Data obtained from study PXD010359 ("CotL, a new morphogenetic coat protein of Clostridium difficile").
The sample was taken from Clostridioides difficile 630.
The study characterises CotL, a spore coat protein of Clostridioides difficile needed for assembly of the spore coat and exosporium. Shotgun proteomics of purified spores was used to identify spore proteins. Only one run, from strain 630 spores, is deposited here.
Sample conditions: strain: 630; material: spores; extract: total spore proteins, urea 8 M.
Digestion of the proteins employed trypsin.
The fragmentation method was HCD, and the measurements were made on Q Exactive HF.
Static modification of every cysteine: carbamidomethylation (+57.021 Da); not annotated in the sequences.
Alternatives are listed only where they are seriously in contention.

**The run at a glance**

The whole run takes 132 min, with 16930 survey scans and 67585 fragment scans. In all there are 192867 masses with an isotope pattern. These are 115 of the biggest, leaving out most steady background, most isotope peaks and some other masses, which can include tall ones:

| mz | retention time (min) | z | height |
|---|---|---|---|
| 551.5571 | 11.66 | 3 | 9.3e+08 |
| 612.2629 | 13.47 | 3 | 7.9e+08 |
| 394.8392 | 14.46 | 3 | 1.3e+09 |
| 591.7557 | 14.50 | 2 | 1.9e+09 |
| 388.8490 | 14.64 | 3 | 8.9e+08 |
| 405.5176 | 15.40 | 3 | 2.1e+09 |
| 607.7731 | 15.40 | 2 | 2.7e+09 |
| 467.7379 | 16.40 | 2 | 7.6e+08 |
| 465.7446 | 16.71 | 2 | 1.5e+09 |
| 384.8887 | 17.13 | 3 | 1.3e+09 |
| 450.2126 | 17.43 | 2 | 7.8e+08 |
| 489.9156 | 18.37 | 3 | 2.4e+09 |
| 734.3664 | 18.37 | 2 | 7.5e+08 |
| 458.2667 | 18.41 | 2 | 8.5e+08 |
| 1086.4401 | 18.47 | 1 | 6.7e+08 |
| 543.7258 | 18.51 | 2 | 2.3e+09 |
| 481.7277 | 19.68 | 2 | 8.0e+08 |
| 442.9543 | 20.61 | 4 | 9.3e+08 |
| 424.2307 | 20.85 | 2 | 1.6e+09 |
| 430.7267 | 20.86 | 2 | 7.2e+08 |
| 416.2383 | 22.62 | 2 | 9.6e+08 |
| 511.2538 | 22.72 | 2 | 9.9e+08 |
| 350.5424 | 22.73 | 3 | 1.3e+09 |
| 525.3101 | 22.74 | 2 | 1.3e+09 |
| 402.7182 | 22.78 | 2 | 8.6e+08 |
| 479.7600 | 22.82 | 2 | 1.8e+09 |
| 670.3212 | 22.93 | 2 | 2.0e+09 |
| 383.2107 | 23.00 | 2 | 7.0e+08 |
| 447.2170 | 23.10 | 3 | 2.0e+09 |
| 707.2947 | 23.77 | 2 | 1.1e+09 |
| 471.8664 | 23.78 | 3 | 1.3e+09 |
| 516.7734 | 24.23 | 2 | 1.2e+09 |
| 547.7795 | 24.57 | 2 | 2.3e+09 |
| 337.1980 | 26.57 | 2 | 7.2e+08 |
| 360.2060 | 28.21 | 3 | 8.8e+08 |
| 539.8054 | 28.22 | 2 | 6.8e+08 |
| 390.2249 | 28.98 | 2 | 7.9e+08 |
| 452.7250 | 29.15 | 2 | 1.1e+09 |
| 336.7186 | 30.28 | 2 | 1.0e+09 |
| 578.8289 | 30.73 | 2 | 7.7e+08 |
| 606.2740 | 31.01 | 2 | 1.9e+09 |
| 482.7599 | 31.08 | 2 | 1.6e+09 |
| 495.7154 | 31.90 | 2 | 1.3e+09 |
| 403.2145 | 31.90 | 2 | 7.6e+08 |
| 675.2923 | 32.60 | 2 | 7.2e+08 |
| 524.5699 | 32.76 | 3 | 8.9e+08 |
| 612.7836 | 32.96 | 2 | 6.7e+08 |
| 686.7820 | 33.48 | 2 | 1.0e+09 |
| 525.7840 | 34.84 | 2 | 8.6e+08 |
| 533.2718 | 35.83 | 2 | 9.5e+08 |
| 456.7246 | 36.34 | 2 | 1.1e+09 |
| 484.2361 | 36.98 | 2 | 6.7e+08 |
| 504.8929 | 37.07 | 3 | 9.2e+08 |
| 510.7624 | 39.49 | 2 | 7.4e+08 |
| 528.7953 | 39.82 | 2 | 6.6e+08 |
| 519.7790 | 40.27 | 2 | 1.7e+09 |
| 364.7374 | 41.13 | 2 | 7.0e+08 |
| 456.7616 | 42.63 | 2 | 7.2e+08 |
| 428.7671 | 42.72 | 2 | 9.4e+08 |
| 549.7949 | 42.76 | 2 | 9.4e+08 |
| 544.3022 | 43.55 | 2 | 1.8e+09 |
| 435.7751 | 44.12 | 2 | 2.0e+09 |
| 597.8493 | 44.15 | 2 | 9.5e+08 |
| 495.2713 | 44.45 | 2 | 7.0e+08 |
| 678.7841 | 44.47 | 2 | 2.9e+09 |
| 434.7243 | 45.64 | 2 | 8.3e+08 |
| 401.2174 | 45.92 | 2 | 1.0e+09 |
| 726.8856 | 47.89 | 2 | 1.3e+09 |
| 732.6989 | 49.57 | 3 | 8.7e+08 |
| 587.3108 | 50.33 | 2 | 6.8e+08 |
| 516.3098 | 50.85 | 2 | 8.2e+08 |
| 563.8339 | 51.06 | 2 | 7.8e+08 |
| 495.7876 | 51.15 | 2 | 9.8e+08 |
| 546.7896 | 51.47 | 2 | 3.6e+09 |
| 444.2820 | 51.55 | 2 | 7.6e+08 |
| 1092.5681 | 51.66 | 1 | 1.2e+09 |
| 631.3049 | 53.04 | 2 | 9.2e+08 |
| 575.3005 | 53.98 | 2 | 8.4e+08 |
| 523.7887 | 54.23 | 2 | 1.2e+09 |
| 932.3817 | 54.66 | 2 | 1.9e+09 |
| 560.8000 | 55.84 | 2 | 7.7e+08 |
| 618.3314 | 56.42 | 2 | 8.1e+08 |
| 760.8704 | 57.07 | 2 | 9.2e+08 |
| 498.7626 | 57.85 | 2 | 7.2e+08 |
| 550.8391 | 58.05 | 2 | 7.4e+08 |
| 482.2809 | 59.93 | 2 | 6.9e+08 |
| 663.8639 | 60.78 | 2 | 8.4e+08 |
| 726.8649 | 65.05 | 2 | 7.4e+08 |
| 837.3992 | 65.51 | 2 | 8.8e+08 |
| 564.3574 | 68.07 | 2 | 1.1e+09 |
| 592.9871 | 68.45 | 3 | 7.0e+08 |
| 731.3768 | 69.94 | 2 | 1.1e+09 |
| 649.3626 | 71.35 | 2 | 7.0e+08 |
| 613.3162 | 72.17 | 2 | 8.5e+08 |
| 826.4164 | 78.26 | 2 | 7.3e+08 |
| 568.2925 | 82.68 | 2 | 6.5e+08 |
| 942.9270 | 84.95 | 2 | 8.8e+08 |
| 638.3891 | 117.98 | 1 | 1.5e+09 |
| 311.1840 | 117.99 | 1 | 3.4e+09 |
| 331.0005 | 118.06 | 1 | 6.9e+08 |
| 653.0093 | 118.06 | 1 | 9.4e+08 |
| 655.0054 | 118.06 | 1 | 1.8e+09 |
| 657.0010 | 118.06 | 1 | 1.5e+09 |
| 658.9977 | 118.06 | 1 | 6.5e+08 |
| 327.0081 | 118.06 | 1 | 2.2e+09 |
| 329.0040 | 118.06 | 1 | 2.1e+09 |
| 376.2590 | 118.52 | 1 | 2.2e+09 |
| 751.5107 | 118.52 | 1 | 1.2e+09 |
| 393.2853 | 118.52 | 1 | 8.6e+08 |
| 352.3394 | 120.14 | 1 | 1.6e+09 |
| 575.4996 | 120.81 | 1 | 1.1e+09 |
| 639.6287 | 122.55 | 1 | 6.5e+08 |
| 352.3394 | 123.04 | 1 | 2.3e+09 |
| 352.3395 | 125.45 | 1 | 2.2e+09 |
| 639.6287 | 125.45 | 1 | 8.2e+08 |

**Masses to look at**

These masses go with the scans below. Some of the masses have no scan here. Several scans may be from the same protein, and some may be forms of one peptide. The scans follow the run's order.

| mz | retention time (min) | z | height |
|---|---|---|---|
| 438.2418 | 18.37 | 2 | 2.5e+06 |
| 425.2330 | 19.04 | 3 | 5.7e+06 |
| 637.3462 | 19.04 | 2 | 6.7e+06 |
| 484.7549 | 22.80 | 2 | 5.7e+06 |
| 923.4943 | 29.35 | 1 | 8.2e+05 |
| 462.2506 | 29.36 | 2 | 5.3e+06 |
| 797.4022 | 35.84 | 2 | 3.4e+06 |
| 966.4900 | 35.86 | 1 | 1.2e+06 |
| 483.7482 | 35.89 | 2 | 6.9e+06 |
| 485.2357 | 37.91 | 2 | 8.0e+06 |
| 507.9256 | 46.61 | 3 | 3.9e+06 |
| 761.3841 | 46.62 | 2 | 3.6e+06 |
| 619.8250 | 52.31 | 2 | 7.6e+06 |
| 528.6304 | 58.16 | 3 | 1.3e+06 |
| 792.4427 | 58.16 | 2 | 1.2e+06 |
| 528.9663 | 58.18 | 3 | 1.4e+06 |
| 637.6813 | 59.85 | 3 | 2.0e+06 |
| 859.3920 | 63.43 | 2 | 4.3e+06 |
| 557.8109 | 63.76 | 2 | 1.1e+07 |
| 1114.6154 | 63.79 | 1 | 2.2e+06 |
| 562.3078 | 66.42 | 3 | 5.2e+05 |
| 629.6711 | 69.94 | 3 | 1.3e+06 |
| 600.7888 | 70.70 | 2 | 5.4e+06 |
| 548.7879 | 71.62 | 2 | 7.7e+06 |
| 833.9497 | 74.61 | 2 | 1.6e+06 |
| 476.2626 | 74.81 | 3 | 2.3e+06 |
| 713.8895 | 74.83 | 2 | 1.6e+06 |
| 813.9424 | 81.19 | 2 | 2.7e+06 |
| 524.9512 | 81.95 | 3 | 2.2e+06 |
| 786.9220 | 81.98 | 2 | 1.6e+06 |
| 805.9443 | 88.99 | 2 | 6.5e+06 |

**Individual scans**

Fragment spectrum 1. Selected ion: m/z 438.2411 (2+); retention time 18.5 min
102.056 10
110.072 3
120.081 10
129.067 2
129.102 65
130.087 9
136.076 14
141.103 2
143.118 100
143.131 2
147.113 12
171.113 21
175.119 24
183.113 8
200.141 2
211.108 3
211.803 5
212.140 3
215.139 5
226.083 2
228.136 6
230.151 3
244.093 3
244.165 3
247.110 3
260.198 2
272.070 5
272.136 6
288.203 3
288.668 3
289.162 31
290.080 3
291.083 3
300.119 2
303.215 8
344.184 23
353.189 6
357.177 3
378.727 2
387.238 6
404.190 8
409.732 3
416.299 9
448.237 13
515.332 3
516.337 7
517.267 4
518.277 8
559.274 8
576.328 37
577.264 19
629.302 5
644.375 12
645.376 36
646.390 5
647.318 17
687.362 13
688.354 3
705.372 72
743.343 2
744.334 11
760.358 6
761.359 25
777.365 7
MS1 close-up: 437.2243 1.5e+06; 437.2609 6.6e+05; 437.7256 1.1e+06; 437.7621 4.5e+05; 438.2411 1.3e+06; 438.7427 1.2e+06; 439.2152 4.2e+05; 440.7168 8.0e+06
What it could be:
* GLECIRK	95%
Source protein: uroporphyrinogen-III C-methyltransferase (cobA + hemD, Q180R8)
Matched peaks: imm. E (102.06); y1-H2O (129.10); y1-NH3 (130.09); a2 (143.12); y1 (147.11); b2 (171.11); internal-EC-H2O (272.07); y4 2+ (288.67); internal-EC (290.08); y2 (303.22); y5-H2O 2+ (344.18); y5 2+ (353.19); y6 2+ (409.73); y3 (416.30); y4 (576.33); y5-H2O (687.36); y5 (705.37)

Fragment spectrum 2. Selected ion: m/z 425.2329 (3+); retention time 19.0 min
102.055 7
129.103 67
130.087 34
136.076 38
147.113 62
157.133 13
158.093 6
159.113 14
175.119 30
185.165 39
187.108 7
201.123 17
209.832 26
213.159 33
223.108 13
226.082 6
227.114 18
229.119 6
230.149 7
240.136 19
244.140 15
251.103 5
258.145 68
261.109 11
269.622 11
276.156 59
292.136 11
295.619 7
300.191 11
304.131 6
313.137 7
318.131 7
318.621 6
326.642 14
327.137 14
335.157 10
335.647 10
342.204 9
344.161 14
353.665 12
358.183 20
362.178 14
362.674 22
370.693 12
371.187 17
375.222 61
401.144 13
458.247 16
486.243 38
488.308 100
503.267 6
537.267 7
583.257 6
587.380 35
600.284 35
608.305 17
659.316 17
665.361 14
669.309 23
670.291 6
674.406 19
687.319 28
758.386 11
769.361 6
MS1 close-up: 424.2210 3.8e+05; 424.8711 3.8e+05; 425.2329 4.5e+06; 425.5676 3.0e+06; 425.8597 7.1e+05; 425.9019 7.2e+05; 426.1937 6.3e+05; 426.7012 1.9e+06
What it could be:
* SRNQNSVLVEK	99%
Source protein: uroporphyrinogen-III C-methyltransferase (cobA + hemD, Q180R8)
Matched peaks: imm. E (102.06); y1-H2O (129.10); y1-NH3 (130.09); y1 (147.11); internal-SV-CO (159.11); internal-VL-CO (185.17); internal-SV (187.11); internal-VE-CO (201.12); internal-VL (213.16); b2-NH3 (227.11); internal-VE (229.12); b2 (244.14); y2-H2O (258.15); y2 (276.16); b5-NH3 2+ (292.14); internal-SVL (300.19); b6-H2O 2+ (335.16); b6-NH3 2+ (335.65); internal-LVE (342.20); b6 2+ (344.16); b3 (358.18); y3 (375.22); a4 (458.25); b4 (486.24); y4 (488.31); b5-NH3 (583.26); y5 (587.38); b5 (600.28); b6-H2O (669.31); b6-NH3 (670.29); y6 (674.41); b6 (687.32); b7-NH3 (769.36)

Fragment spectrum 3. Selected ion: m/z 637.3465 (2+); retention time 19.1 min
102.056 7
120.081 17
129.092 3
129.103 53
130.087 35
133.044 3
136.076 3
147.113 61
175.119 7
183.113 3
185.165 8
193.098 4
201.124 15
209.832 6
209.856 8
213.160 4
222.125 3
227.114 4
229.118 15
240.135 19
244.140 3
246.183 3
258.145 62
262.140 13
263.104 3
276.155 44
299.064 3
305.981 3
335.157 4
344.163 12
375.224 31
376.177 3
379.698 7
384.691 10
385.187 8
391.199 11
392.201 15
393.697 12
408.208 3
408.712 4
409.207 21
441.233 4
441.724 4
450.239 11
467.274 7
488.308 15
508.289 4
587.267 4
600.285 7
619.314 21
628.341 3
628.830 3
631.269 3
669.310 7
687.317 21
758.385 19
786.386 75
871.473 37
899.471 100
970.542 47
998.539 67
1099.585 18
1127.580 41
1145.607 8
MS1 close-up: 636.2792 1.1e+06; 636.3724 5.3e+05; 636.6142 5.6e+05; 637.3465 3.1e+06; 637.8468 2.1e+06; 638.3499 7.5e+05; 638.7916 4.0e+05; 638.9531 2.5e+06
The same neutral mass as scan 2, in a different charge state and at about the same time. The peaks in common include that scan's b2, b5, b6, b6 2+, y1, y2, y3 and y4.
What it could be:
* SRNQNSVLVEK	99%
Source protein: uroporphyrinogen-III C-methyltransferase (cobA + hemD, Q180R8)
Matched peaks: imm. E (102.06); y1-H2O (129.10); y1-NH3 (130.09); y1 (147.11); internal-VL-CO (185.17); internal-VE-CO (201.12); internal-VL (213.16); b2-NH3 (227.11); internal-VE (229.12); b2 (244.14); y2-H2O (258.15); y2 (276.16); b6-H2O 2+ (335.16); b6 2+ (344.16); y3 (375.22); b7-H2O 2+ (384.69); b7-NH3 2+ (385.19); b7 2+ (393.70); b8-H2O 2+ (441.23); b8-NH3 2+ (441.72); b8 2+ (450.24); y4 (488.31); b5 (600.29); parent-H2O 2+ (628.34); parent-NH3 2+ (628.83); b6-H2O (669.31); b6 (687.32); a7 (758.39); b7 (786.39); a8 (871.47); b8 (899.47); a9 (970.54); b9 (998.54); a10 (1099.59); b10 (1127.58)

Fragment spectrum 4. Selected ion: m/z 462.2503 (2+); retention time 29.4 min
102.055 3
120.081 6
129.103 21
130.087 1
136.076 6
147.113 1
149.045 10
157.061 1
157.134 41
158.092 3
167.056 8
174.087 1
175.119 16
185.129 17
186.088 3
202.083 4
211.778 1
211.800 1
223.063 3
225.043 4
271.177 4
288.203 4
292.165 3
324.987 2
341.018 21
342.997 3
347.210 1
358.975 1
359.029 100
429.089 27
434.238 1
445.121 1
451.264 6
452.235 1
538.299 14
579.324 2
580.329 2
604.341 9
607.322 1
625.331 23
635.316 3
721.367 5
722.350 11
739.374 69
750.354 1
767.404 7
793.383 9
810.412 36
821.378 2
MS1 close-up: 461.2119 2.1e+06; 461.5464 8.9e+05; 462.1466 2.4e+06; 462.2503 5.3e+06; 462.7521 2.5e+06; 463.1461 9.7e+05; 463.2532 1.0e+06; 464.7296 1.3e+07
What it could be:
* LANSSYLR	99%
Source protein: uroporphyrinogen-III C-methyltransferase (cobA + hemD, Q180R8)
Matched peaks: imm. Y (136.08); a2 (157.13); y1-NH3 (158.09); internal-NS-CO (174.09); y1 (175.12); b2 (185.13); internal-AN (186.09); internal-NS (202.08); a3 (271.18); y2 (288.20); y3-NH3 (434.24); y3 (451.26); y4 (538.30); y5-H2O (607.32); y5 (625.33); y6-H2O (721.37); y6-NH3 (722.35); y6 (739.37); y7-NH3 (793.38); y7 (810.41)

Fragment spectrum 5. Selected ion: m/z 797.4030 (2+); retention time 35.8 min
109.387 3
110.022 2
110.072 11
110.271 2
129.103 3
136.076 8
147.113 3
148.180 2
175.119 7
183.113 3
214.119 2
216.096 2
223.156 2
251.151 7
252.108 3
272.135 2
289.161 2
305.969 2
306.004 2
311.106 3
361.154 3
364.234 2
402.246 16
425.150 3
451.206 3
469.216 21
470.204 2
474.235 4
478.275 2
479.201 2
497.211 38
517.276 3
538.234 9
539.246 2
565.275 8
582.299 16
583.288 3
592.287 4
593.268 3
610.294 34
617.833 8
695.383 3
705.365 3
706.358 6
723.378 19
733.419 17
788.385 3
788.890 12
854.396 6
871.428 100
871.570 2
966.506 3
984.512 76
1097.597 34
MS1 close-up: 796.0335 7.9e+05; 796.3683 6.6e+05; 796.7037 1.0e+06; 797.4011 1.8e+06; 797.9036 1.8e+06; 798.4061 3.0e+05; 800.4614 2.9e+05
What it could be:
* ASSNHILPQEDINR	99%
Source protein: uroporphyrinogen-III C-methyltransferase (cobA + hemD, Q180R8)
Matched peaks: imm. H (110.07); y1 (175.12); internal-HI-CO (223.16); internal-HI (251.15); internal-NH (252.11); y2-NH3 (272.14); y2 (289.16); internal-HIL (364.23); y3 (402.25); a5 (469.22); internal-NHIL (478.28); b5-H2O (479.20); b5 (497.21); y4 (517.28); a6 (582.30); b6-H2O (592.29); b6-NH3 (593.27); b6 (610.29); y10 2+ (617.83); a7 (695.38); b7-H2O (705.37); b7-NH3 (706.36); b7 (723.38); parent-NH3 2+ (788.89); y7-NH3 (854.40); y7 (871.43); y8-H2O (966.51); y8 (984.51); y9 (1097.60)

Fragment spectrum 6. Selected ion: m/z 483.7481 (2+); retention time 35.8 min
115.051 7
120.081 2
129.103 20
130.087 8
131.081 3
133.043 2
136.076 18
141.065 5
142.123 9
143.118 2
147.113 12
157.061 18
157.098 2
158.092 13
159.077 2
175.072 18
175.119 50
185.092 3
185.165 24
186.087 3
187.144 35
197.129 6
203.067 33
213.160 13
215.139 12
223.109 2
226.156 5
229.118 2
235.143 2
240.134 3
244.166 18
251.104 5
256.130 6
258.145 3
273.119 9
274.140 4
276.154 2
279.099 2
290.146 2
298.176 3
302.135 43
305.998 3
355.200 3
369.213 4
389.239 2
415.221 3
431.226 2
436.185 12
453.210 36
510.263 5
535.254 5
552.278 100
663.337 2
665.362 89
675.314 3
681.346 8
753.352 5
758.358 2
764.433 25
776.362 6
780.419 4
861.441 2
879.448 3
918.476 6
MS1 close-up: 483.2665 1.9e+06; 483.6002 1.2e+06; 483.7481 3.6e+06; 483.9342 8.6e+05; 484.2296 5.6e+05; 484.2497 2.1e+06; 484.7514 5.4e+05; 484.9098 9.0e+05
What it could be:
* SDVIVYDR	99%
Source protein: uroporphyrinogen-III C-methyltransferase (cobA + hemD, Q180R8)
Matched peaks: imm. Y (136.08); y1-NH3 (158.09); a2 (175.07); y1 (175.12); internal-VI-CO (185.17); b2 (203.07); internal-VI (213.16); internal-YD-CO (251.10); y2-NH3 (273.12); a3 (274.14); internal-YD (279.10); y2 (290.15); b3 (302.14); b4 (415.22); y7-H2O 2+ (431.23); y3-NH3 (436.19); y3 (453.21); y4-NH3 (535.25); y4 (552.28); y5 (665.36); y6 (764.43); y7-H2O (861.44)

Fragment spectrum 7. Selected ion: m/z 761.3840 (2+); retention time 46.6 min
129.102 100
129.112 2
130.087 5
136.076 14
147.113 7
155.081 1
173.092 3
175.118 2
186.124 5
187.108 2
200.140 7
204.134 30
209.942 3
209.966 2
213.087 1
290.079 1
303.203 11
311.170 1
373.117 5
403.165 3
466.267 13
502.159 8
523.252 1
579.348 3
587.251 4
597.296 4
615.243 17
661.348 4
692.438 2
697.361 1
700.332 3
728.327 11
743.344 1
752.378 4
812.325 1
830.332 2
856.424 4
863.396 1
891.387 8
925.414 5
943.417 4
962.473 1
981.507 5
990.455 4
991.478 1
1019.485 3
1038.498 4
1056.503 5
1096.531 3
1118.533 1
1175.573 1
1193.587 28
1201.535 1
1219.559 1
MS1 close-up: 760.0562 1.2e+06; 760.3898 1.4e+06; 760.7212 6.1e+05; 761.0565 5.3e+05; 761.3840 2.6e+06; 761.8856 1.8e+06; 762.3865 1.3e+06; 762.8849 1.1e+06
What it could be:
* EAKPDCELIYVGK	99%
Source protein: uroporphyrinogen-III C-methyltransferase (cobA + hemD, Q180R8)
Matched peaks: y1-H2O (129.10); y1-NH3 (130.09); imm. Y (136.08); y1 (147.11); a2 (173.09); y2-H2O (186.12); y2-NH3 (187.11); internal-AK (200.14); y2 (204.13); internal-PD (213.09); internal-CE (290.08); y3 (303.20); b3-H2O (311.17); internal-PDC (373.12); internal-CEL (403.17); y4 (466.27); internal-PDCE (502.16); b5-H2O (523.25); y5 (579.35); y10 2+ (597.30); internal-PDCEL (615.24); y11 2+ (661.35); y6 (692.44); internal-PDCELI (728.33); parent-H2O 2+ (752.38); b7-H2O (812.33); b7 (830.33); b8-H2O (925.41); b8 (943.42); y8 (981.51); b9-H2O (1038.50); b9 (1056.50); y9 (1096.53); y10-H2O (1175.57); y10 (1193.59); b10 (1219.56)

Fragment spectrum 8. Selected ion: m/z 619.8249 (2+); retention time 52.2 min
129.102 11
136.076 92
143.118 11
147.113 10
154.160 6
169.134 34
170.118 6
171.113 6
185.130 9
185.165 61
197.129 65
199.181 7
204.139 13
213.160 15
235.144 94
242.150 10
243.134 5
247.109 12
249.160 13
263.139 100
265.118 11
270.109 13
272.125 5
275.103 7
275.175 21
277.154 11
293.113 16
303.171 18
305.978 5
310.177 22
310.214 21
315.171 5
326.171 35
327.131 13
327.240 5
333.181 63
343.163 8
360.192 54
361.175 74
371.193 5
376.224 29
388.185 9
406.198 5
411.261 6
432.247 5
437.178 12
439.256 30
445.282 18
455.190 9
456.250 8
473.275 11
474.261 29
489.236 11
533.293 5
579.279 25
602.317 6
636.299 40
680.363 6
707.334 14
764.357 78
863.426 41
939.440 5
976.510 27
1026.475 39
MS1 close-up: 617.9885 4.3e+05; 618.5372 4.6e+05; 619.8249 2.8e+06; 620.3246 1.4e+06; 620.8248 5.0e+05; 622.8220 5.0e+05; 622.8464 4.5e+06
What it could be:
* VYLVGAGPGDYK	99%
Source protein: uroporphyrinogen-III C-methyltransferase (cobA + hemD, Q180R8)
Matched peaks: y1-H2O (129.10); imm. Y (136.08); y1 (147.11); a2 (235.14); b2 (263.14); internal-PGD (270.11); y2 (310.18); internal-GPGD (327.13); b3 (376.22); y5 (579.28); y6 (636.30); y7 (707.33); y8 (764.36); y9 (863.43); y10 (976.51)
Probable co-eluting peptide: VISGSDFTGLDK, 2+, precursor 619.82. Ions: b2 (213.16); y4 (432.25); y5 (533.29); y6 (680.36); y9 (939.44); y10 (1026.48)

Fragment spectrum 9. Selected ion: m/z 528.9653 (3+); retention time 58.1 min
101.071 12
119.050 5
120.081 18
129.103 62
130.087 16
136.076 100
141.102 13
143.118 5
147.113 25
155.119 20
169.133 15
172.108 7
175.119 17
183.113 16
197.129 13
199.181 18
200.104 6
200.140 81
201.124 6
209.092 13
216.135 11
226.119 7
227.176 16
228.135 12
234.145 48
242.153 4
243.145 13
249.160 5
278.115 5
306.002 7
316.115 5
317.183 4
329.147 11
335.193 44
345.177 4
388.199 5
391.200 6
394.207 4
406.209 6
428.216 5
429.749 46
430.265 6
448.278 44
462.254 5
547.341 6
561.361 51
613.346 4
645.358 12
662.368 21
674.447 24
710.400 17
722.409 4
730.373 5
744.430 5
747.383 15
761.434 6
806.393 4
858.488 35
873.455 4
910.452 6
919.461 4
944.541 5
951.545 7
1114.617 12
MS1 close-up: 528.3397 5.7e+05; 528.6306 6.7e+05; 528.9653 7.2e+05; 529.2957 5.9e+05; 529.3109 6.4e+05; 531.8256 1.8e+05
What it could be:
* NINKYNYLILTSK isolated at M+1	99%
Source protein: uroporphyrinogen-III C-methyltransferase (cobA + hemD, Q180R8)
Matched peaks: y1-H2O (129.10); y1-NH3 (130.09); imm. Y (136.08); y1 (147.11); internal-LI-CO (199.18); a2 (200.14); y2-H2O (216.14); internal-LI (227.18); b2 (228.14); y2 (234.15); internal-NK (243.15); internal-YN (278.12); y3-H2O (317.18); y3 (335.19); internal-NYL (391.20); internal-NKY (406.21); y4-H2O (430.27); y4 (448.28); y5 (561.36); y10-NH3 2+ (613.35); y6 (674.45); b6 (747.38); b7 (910.45); y8 (951.55); y9 (1114.62)

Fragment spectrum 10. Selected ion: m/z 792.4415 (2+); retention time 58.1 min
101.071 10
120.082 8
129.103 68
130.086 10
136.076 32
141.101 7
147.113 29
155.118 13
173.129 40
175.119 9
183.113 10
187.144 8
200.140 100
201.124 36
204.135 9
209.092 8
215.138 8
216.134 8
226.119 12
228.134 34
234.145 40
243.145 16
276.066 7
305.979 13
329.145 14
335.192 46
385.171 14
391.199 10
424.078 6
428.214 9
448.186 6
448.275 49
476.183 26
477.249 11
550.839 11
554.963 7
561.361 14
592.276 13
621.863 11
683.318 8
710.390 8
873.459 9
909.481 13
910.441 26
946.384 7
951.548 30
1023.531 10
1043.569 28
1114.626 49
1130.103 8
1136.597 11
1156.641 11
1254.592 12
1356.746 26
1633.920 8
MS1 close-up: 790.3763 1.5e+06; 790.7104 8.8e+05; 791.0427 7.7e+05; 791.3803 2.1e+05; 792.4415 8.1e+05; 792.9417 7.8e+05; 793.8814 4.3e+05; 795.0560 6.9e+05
What it could be:
* NINKYNYLILTSK	99%
Source protein: uroporphyrinogen-III C-methyltransferase (cobA + hemD, Q180R8)
Matched peaks: y1-H2O (129.10); y1-NH3 (130.09); imm. Y (136.08); y1 (147.11); internal-LT-CO (187.14); a2 (200.14); internal-LT (215.14); y2-H2O (216.13); b2 (228.13); y2 (234.15); internal-NK (243.15); y3 (335.19); internal-NYL (391.20); y4 (448.28); y5 (561.36); y10 2+ (621.86); b12-H2O 2+ (710.39); b7 (910.44); y8 (951.55); b8 (1023.53); y9 (1114.63); b9 (1136.60); y11 (1356.75)

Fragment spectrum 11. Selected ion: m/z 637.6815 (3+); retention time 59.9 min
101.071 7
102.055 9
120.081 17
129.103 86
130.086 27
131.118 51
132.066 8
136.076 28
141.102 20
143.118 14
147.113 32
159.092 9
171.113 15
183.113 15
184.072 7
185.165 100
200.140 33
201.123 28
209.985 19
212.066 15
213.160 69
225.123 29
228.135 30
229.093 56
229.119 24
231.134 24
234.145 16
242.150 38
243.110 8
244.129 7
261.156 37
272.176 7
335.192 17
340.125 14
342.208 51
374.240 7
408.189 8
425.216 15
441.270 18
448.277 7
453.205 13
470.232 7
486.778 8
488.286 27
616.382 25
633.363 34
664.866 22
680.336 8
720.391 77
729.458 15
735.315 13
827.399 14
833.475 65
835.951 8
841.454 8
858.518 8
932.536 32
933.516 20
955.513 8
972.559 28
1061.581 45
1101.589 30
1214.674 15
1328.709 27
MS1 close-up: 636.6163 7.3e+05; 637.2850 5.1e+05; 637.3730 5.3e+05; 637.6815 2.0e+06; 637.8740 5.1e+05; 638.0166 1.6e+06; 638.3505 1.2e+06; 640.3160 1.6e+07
What it could be:
* IQNNINLENEIKNINK	99%
Source protein: uroporphyrinogen-III C-methyltransferase (cobA + hemD, Q180R8)
Matched peaks: imm. Q (101.07); imm. E (102.06); y1-H2O (129.10); y1-NH3 (130.09); y1 (147.11); b2-NH3 (225.12); b2 (242.15); y2-NH3 (244.13); y2 (261.16); y3 (374.24); b4-NH3 (453.21); b4 (470.23); y8 2+ (486.78); y4 (488.29); y5 (616.38); y11 2+ (664.87); b6-NH3 (680.34); y6 (729.46); y7 (858.52); y8-NH3 (955.51); y8 (972.56); y9 (1101.59); y10 (1214.67); y11 (1328.71)

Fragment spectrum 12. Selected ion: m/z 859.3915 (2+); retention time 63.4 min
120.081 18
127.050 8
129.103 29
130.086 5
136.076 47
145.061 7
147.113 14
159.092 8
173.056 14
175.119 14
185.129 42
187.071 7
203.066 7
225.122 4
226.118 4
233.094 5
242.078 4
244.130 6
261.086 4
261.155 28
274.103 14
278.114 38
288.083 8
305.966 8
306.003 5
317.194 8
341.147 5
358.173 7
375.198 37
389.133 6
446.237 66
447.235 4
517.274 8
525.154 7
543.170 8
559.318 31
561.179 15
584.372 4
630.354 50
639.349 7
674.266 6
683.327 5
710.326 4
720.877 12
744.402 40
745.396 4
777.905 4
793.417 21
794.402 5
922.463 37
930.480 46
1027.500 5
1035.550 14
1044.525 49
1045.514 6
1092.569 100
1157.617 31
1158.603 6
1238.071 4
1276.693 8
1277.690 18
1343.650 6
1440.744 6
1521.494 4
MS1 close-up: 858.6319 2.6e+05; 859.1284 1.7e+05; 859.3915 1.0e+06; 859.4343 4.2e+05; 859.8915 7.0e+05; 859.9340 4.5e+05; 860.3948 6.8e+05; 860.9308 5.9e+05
What it could be:
* GDDSGELNWNALANNK	99%
Source protein: uroporphyrinogen-III C-methyltransferase (cobA + hemD, Q180R8)
Matched peaks: y1-H2O (129.10); y1-NH3 (130.09); a2 (145.06); y1 (147.11); imm. W (159.09); b2 (173.06); internal-AL (185.13); internal-GE (187.07); internal-DS (203.07); y2-NH3 (244.13); y2 (261.16); internal-SGE (274.10); b3 (288.08); y3-NH3 (358.17); y3 (375.20); internal-DSGE (389.13); y4 (446.24); b6-H2O (543.17); y5 (559.32); b6 (561.18); y6 (630.35); b7 (674.27); y7 (744.40); y8 (930.48); y9-NH3 (1027.50); y9 (1044.53); y10 (1157.62)

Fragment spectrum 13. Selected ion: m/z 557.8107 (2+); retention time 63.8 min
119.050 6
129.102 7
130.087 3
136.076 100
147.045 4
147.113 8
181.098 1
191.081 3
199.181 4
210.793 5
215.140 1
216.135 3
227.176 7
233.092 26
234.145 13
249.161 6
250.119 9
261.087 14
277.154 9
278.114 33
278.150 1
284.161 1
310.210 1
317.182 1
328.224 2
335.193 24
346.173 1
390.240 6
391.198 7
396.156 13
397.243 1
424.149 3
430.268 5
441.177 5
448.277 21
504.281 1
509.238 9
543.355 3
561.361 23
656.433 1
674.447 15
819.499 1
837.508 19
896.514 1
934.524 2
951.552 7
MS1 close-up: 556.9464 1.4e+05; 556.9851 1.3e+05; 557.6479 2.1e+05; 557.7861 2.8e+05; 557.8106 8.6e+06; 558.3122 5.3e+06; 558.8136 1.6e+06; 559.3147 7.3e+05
Relative to scan 10, this peptide measures about 469.26 Da lighter. Recurring here: that scan's y1, y2, y3, y4, y5 and y8. Shifted by that mass: scan 10's b7 to 441.18 (b3 here).
What it could be:
* YNYLILTSK	99%
Source protein: uroporphyrinogen-III C-methyltransferase (cobA + hemD, Q180R8)
Matched peaks: y1-H2O (129.10); y1-NH3 (130.09); imm. Y (136.08); y1 (147.11); internal-LI-CO (199.18); internal-LT (215.14); y2-H2O (216.14); internal-LI (227.18); y2 (234.15); internal-YL-CO (249.16); a2 (250.12); b2-NH3 (261.09); internal-YL (277.15); b2 (278.11); internal-ILT-H2O (310.21); y3-H2O (317.18); internal-ILT (328.22); y3 (335.19); internal-YLI (390.24); internal-NYL (391.20); b3-NH3 (424.15); y4-H2O (430.27); b3 (441.18); y4 (448.28); internal-NYLI (504.28); y5-H2O (543.36); y5 (561.36); y6-H2O (656.43); y6 (674.45); y7-H2O (819.50); y7 (837.51); y8-NH3 (934.52); y8 (951.55)

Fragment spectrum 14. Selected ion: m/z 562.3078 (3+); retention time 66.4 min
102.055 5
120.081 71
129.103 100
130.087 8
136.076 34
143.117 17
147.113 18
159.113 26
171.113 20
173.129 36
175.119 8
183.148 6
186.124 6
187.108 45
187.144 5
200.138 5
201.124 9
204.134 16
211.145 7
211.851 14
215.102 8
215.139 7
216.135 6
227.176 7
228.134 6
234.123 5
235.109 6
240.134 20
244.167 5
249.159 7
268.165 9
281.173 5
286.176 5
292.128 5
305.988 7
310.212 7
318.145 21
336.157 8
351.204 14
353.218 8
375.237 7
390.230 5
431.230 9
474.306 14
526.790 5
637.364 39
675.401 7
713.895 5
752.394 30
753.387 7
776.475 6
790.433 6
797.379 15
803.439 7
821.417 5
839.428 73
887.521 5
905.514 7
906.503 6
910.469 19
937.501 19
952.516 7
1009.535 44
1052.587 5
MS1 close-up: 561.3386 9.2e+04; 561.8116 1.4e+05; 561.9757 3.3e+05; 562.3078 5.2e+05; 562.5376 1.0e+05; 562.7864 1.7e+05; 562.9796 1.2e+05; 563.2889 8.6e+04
What it could be:
* EKLNFFESKPLFGK isolated at M+1	99%
Source protein: uroporphyrinogen-III C-methyltransferase (cobA + hemD, Q180R8)
Matched peaks: a1 (102.06); imm. F (120.08); y1-H2O (129.10); y1-NH3 (130.09); y1 (147.11); y2-H2O (186.12); y2-NH3 (187.11); y2 (204.13); b2-H2O (240.13); y5 2+ (281.17); y3 (351.20); b3-H2O (353.22); y9 2+ (526.79); y12 2+ (713.90); y7 (776.48); y8 (905.51); y9 (1052.59)

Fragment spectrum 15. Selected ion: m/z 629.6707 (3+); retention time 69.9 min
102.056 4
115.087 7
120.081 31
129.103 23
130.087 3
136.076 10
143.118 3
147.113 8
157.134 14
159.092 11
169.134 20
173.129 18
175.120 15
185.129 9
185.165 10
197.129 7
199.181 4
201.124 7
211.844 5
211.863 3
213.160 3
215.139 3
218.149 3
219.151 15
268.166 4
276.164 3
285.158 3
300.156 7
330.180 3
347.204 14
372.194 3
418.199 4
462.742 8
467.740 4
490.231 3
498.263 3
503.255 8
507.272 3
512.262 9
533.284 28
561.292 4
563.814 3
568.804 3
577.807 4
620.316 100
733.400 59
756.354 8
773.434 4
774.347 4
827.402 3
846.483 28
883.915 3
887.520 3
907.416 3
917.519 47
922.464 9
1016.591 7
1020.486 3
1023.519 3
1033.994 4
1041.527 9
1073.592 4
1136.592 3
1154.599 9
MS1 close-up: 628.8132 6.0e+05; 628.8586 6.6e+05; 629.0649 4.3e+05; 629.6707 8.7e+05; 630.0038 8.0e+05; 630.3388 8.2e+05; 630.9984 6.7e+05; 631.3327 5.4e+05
What it could be:
* EGKDKDTPVALISWATR	99%
Source protein: uroporphyrinogen-III C-methyltransferase (cobA + hemD, Q180R8)
Matched peaks: a1 (102.06); internal-AL-CO (157.13); imm. W (159.09); internal-PV-CO (169.13); internal-IS-CO (173.13); y1 (175.12); internal-AL (185.13); internal-PV (197.13); internal-IS (201.12); internal-PVA (268.17); y2 (276.16); y3-NH3 (330.18); y3 (347.20); b10-H2O 2+ (512.26); y4 (533.28); b11-H2O 2+ (568.80); b11 2+ (577.81); y5 (620.32); y6 (733.40); b7-H2O (756.35); y7 (846.48); y8 (917.52); y9 (1016.59); b10-H2O (1023.52); b10 (1041.53); b11-H2O (1136.59); b11 (1154.60)

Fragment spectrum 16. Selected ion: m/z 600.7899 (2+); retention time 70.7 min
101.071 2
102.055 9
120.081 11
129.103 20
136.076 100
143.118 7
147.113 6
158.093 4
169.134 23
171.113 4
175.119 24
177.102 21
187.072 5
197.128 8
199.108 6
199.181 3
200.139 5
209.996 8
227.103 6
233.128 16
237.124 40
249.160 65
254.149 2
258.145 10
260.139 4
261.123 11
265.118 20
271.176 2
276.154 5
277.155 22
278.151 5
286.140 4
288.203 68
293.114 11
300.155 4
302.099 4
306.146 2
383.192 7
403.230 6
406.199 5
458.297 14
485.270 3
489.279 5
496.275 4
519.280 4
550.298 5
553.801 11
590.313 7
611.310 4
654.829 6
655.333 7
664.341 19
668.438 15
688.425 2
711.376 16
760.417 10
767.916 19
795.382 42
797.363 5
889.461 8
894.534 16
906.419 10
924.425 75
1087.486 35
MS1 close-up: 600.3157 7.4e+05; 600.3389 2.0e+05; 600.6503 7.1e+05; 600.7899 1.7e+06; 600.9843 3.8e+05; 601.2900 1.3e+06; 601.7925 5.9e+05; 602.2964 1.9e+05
What it could be:
* IYEMNFDLR	99%
Source protein: uroporphyrinogen-III C-methyltransferase (cobA + hemD, Q180R8)
Matched peaks: imm. E (102.06); imm. F (120.08); imm. Y (136.08); y1-NH3 (158.09); y1 (175.12); a2 (249.16); internal-YE-CO (265.12); y2-NH3 (271.18); b2 (277.16); y2 (288.20); internal-YE (293.11); y3 (403.23); b3 (406.20); y4 (550.30); y5 (664.34); y6 (795.38); y7-H2O (906.42); y7 (924.43); y8 (1087.49)

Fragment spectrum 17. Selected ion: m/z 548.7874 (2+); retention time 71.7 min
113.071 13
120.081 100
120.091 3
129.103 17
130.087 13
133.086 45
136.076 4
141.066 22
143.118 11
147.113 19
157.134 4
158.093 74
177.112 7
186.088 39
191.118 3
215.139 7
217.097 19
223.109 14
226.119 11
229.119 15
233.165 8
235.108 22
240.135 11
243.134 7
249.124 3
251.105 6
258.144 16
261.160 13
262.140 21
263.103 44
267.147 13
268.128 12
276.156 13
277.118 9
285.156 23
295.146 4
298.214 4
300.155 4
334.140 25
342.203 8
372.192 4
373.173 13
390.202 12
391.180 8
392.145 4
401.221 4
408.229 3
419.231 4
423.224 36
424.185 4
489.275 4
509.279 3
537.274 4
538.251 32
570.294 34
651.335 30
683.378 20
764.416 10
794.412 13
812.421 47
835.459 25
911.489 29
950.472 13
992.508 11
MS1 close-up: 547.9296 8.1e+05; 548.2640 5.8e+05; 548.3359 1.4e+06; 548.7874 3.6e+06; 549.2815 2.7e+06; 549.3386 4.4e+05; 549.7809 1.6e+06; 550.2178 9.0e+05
What it could be:
* NAVEIFFEK	99%
Source protein: uroporphyrinogen-III C-methyltransferase (cobA + hemD, Q180R8)
Matched peaks: imm. F (120.08); y1-H2O (129.10); y1-NH3 (130.09); y1 (147.11); a2 (158.09); b2 (186.09); internal-EI-CO (215.14); internal-VE (229.12); internal-IF-CO (233.17); internal-EI (243.13); internal-FE-CO (249.12); y2-H2O (258.14); internal-IF (261.16); b3-H2O (267.15); b3-NH3 (268.13); y2 (276.16); internal-FE (277.12); b3 (285.16); internal-FF (295.15); internal-AVE (300.16); internal-VEI (342.20); internal-EIF-H2O (372.19); internal-EIF (390.20); internal-IFF (408.23); y3 (423.22); internal-FFE (424.19); internal-VEIF (489.28); internal-EIFF (537.27); y4 (570.29); y5 (683.38); y6-H2O (794.41); y6 (812.42); y7 (911.49); b8 (950.47)
Probable co-eluting peptide: FDAIIFEDK, 2+, precursor 549.28. Ions: y2 (262.14); b2 (263.10); b3 (334.14); y3 (391.18); y4 (538.25); y5 (651.34); y6 (764.42); y7 (835.46)

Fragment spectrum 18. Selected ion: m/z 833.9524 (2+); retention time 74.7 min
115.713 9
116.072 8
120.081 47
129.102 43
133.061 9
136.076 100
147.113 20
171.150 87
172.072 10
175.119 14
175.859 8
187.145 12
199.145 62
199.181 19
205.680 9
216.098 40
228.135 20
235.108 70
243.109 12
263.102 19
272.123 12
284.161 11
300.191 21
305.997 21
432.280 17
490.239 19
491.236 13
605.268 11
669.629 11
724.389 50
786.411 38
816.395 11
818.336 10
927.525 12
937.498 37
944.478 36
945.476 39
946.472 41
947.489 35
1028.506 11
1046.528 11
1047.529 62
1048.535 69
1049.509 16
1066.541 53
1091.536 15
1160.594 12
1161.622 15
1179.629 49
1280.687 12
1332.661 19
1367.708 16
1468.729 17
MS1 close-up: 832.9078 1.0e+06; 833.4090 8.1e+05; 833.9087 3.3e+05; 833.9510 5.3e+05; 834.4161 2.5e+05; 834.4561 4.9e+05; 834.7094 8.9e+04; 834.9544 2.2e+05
What it could be:
* VVTSTLENVYETAIK	99%
Source protein: uroporphyrinogen-III C-methyltransferase (cobA + hemD, Q180R8)
Matched peaks: y1-H2O (129.10); imm. Y (136.08); y1 (147.11); a2 (171.15); b2 (199.15); b3 (300.19); y4 (432.28); y6 (724.39); y8 (937.50); y9-H2O (1048.54); y9-NH3 (1049.51); y9 (1066.54); y10-H2O (1161.62); y10 (1179.63); y11 (1280.69); y12 (1367.71)

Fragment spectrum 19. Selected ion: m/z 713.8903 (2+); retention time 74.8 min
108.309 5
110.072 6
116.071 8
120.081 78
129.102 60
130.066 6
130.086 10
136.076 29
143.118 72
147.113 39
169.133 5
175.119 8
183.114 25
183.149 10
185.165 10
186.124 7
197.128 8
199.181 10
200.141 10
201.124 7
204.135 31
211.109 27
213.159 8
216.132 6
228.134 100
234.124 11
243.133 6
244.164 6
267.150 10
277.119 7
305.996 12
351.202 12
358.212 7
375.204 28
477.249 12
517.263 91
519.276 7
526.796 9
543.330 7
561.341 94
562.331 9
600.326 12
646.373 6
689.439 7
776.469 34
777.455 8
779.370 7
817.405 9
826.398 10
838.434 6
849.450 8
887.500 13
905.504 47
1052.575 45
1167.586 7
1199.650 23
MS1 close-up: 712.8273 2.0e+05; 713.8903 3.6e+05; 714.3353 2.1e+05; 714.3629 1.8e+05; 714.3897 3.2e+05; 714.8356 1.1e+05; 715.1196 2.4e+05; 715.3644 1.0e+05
What it could be:
* LNFFESKPLFGK	99%
Source protein: uroporphyrinogen-III C-methyltransferase (cobA + hemD, Q180R8)
Matched peaks: imm. F (120.08); y1-H2O (129.10); y1-NH3 (130.09); y1 (147.11); y2-H2O (186.12); a2 (200.14); y2 (204.14); b2-NH3 (211.11); b2 (228.13); internal-FE (277.12); y3 (351.20); internal-PLF (358.21); b3 (375.20); y9 2+ (526.80); y5 (561.34); y10 2+ (600.33); y6 (689.44); y7 (776.47); y8-H2O (887.50); y8 (905.50); y9 (1052.58); y10 (1199.65)

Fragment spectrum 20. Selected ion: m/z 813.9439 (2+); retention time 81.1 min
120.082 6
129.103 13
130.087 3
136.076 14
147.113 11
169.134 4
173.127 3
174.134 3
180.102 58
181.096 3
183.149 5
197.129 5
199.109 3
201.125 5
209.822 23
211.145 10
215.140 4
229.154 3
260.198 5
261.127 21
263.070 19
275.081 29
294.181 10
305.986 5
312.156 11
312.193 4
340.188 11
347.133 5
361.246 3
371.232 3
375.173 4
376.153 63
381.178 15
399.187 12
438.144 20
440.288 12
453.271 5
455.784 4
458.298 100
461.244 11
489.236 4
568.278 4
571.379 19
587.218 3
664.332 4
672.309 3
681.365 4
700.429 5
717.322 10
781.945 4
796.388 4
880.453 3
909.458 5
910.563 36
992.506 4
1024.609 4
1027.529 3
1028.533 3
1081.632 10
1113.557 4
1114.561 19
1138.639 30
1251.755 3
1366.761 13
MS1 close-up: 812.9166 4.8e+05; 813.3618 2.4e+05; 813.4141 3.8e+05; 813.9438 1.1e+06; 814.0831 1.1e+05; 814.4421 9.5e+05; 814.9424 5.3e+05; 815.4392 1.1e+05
What it could be:
* IM[+15.9949]DLGGNPIEIPTIK	99%
Source protein: uroporphyrinogen-III C-methyltransferase (cobA + hemD, Q180R8)
Matched peaks: y1-H2O (129.10); y1-NH3 (130.09); y1 (147.11); internal-PT-H2O (181.10); internal-PI-CO (183.15); b2-CH4SO (197.13); internal-PT (199.11); internal-PI (211.15); internal-TI (215.14); y2 (260.20); b2 (261.13); internal-M[+15.9949]D (263.07); internal-IPT-H2O (294.18); b3-CH4SO (312.16); internal-IPT (312.19); internal-PIE (340.19); y3 (361.25); b3 (376.15); y4-H2O (440.29); internal-PIEI (453.27); y8 2+ (455.78); y4 (458.30); a4 (461.24); b4 (489.24); y5 (571.38); y6 (700.43); b7 (717.32); parent-CH4SO 2+ (781.95); b9-H2O (909.46); y8 (910.56); b10-CH4SO (992.51); y9 (1024.61); y10 (1081.63); y11 (1138.64); y12 (1251.76); y13 (1366.76)

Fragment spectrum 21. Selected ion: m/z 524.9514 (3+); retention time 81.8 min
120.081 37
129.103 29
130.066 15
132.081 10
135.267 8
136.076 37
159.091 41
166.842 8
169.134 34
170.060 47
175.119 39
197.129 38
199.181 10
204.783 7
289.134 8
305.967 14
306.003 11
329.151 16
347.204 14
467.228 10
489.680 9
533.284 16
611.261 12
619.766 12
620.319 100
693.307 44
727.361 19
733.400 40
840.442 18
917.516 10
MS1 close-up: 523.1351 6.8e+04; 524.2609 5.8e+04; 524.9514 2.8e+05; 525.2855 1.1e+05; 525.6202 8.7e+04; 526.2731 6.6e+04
Relative to scan 15, this peptide measures about 314.16 Da lighter. Recurring here: scan 15's y1, y3, y4, y5, y6 and y8. Moved by the same mass: scan 15's b10 to 727.36 (b7 here), b11 to 840.44 (b8 here).
What it could be:
* DKDTPVALISWATR	99%
Source protein: uroporphyrinogen-III C-methyltransferase (cobA + hemD, Q180R8)
Matched peaks: imm. W (159.09); internal-PV-CO (169.13); y1 (175.12); internal-PV (197.13); y3 (347.20); y4 (533.28); y5 (620.32); b7 (727.36); y6 (733.40); b8 (840.44); y8 (917.52)

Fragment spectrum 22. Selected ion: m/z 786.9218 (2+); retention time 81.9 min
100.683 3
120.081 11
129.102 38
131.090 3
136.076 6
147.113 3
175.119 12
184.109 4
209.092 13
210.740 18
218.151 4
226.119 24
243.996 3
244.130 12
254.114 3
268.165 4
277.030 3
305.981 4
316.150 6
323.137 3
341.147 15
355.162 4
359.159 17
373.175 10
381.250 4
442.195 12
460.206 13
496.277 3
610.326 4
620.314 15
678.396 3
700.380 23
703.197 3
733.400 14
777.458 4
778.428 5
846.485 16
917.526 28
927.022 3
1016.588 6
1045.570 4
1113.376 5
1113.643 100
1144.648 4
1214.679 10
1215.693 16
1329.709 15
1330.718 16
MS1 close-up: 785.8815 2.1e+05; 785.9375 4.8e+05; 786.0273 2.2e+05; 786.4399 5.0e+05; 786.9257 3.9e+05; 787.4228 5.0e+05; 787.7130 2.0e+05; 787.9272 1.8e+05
Same neutral mass as scan 21, at another charge and at about the same time. Recurring here: that scan's y1, y5, y6 and y8.
What it could be:
* DKDTPVALISWATR	99%
Source protein: uroporphyrinogen-III C-methyltransferase (cobA + hemD, Q180R8)
Matched peaks: y1 (175.12); b2-H2O (226.12); b2 (244.13); internal-PVA (268.17); b3-H2O (341.15); b3 (359.16); internal-PVAL (381.25); b4-H2O (442.20); b4 (460.21); y5 (620.31); y6 (733.40); y7 (846.49); y8 (917.53); y9 (1016.59); y10 (1113.64); y11 (1214.68); y12 (1329.71); y12 M+1 (1330.72)

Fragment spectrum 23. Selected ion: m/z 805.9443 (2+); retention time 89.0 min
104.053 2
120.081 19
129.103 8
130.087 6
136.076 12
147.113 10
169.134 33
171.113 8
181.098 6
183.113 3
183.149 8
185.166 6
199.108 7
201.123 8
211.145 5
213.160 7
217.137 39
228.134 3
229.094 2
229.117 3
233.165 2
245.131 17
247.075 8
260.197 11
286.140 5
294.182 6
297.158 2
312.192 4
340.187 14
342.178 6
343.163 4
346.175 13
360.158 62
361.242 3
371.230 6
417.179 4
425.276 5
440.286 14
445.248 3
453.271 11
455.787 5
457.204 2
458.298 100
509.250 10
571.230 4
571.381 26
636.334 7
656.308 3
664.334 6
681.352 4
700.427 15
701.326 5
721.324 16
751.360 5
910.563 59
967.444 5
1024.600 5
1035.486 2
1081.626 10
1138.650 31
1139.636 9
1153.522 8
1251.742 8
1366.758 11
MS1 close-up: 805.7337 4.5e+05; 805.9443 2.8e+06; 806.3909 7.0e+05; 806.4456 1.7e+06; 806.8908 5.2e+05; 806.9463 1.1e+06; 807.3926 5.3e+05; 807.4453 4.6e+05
Relative to scan 20, the neutral mass is about 16.00 Da lighter. The peaks in common include scan 20's y6, y8, y8 2+, y9, y10, y11, y12 and y13. Moved by the same mass: scan 20's b2 to 245.13, b3 to 360.16, b7 to 701.33.
What it could be:
* IMDLGGNPIEIPTIK	99%
Source protein: uroporphyrinogen-III C-methyltransferase (cobA + hemD, Q180R8)
Matched peaks: imm. M (104.05); y1-H2O (129.10); y1-NH3 (130.09); y1 (147.11); internal-LG (171.11); internal-PT-H2O (181.10); internal-PI-CO (183.15); internal-PT (199.11); internal-DL-CO (201.12); internal-PI (211.15); a2 (217.14); internal-LGG (228.13); internal-GGN (229.09); internal-DL (229.12); b2 (245.13); internal-MD (247.08); y2 (260.20); internal-DLG (286.14); internal-IPT-H2O (294.18); internal-IPT (312.19); internal-PIE (340.19); internal-LGGN (342.18); internal-DLGG (343.16); b3 (360.16); y3 (361.24); internal-MDLG (417.18); internal-IPTI (425.28); y4-H2O (440.29); internal-PIEI (453.27); y8 2+ (455.79); y4 (458.30); y5 (571.38); y6 (700.43); b7 (701.33); y8 (910.56); y9 (1024.60); y10 (1081.63); y11 (1138.65); y12 (1251.74); y13 (1366.76)

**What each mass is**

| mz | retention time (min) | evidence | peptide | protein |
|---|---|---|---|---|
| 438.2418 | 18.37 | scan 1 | GLECIRK | cobA + hemD |
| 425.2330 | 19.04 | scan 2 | SRNQNSVLVEK | cobA + hemD |
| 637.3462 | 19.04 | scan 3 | SRNQNSVLVEK | cobA + hemD |
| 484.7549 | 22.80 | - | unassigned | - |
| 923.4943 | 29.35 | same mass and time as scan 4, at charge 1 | LANSSYLR | cobA + hemD |
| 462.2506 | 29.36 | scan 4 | LANSSYLR | cobA + hemD |
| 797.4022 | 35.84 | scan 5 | ASSNHILPQEDINR | cobA + hemD |
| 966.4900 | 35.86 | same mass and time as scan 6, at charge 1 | SDVIVYDR | cobA + hemD |
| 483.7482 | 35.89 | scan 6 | SDVIVYDR | cobA + hemD |
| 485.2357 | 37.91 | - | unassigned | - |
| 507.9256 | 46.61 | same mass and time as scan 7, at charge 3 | EAKPDCELIYVGK | cobA + hemD |
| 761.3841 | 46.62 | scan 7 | EAKPDCELIYVGK | cobA + hemD |
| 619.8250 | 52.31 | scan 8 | VYLVGAGPGDYK | cobA + hemD |
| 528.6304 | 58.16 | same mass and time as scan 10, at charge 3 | NINKYNYLILTSK | cobA + hemD |
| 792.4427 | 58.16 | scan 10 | NINKYNYLILTSK | cobA + hemD |
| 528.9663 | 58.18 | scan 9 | NINKYNYLILTSK isolated at M+1 | cobA + hemD |
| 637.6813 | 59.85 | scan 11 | IQNNINLENEIKNINK | cobA + hemD |
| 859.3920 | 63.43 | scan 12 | GDDSGELNWNALANNK | cobA + hemD |
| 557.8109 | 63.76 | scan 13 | YNYLILTSK | cobA + hemD |
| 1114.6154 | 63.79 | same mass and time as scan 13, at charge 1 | YNYLILTSK | cobA + hemD |
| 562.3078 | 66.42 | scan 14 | EKLNFFESKPLFGK isolated at M+1 | cobA + hemD |
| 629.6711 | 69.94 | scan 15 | EGKDKDTPVALISWATR | cobA + hemD |
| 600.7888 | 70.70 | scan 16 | IYEMNFDLR | cobA + hemD |
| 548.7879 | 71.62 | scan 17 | NAVEIFFEK | cobA + hemD |
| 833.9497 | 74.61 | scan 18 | VVTSTLENVYETAIK | cobA + hemD |
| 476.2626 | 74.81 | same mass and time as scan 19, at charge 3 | LNFFESKPLFGK | cobA + hemD |
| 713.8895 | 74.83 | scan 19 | LNFFESKPLFGK | cobA + hemD |
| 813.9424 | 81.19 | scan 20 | IM[+15.9949]DLGGNPIEIPTIK | cobA + hemD |
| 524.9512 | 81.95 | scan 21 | DKDTPVALISWATR | cobA + hemD |
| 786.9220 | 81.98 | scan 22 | DKDTPVALISWATR | cobA + hemD |
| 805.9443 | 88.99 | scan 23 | IMDLGGNPIEIPTIK | cobA + hemD |

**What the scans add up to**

- Scans 1, 2, 3, 4, 5, 6, 7, 8, 9, 10, 11, 12, 13, 14, 15, 16, 17, 18, 19, 20, 21, 22 and 23: 19 peptides of uroporphyrinogen-III C-methyltransferase (cobA + hemD, Q180R8). These scans cover residues 5-16, 22-71, 149-164, 186-202, 207-221, 240-253, 260-285 and 289-331 of its 499 residues.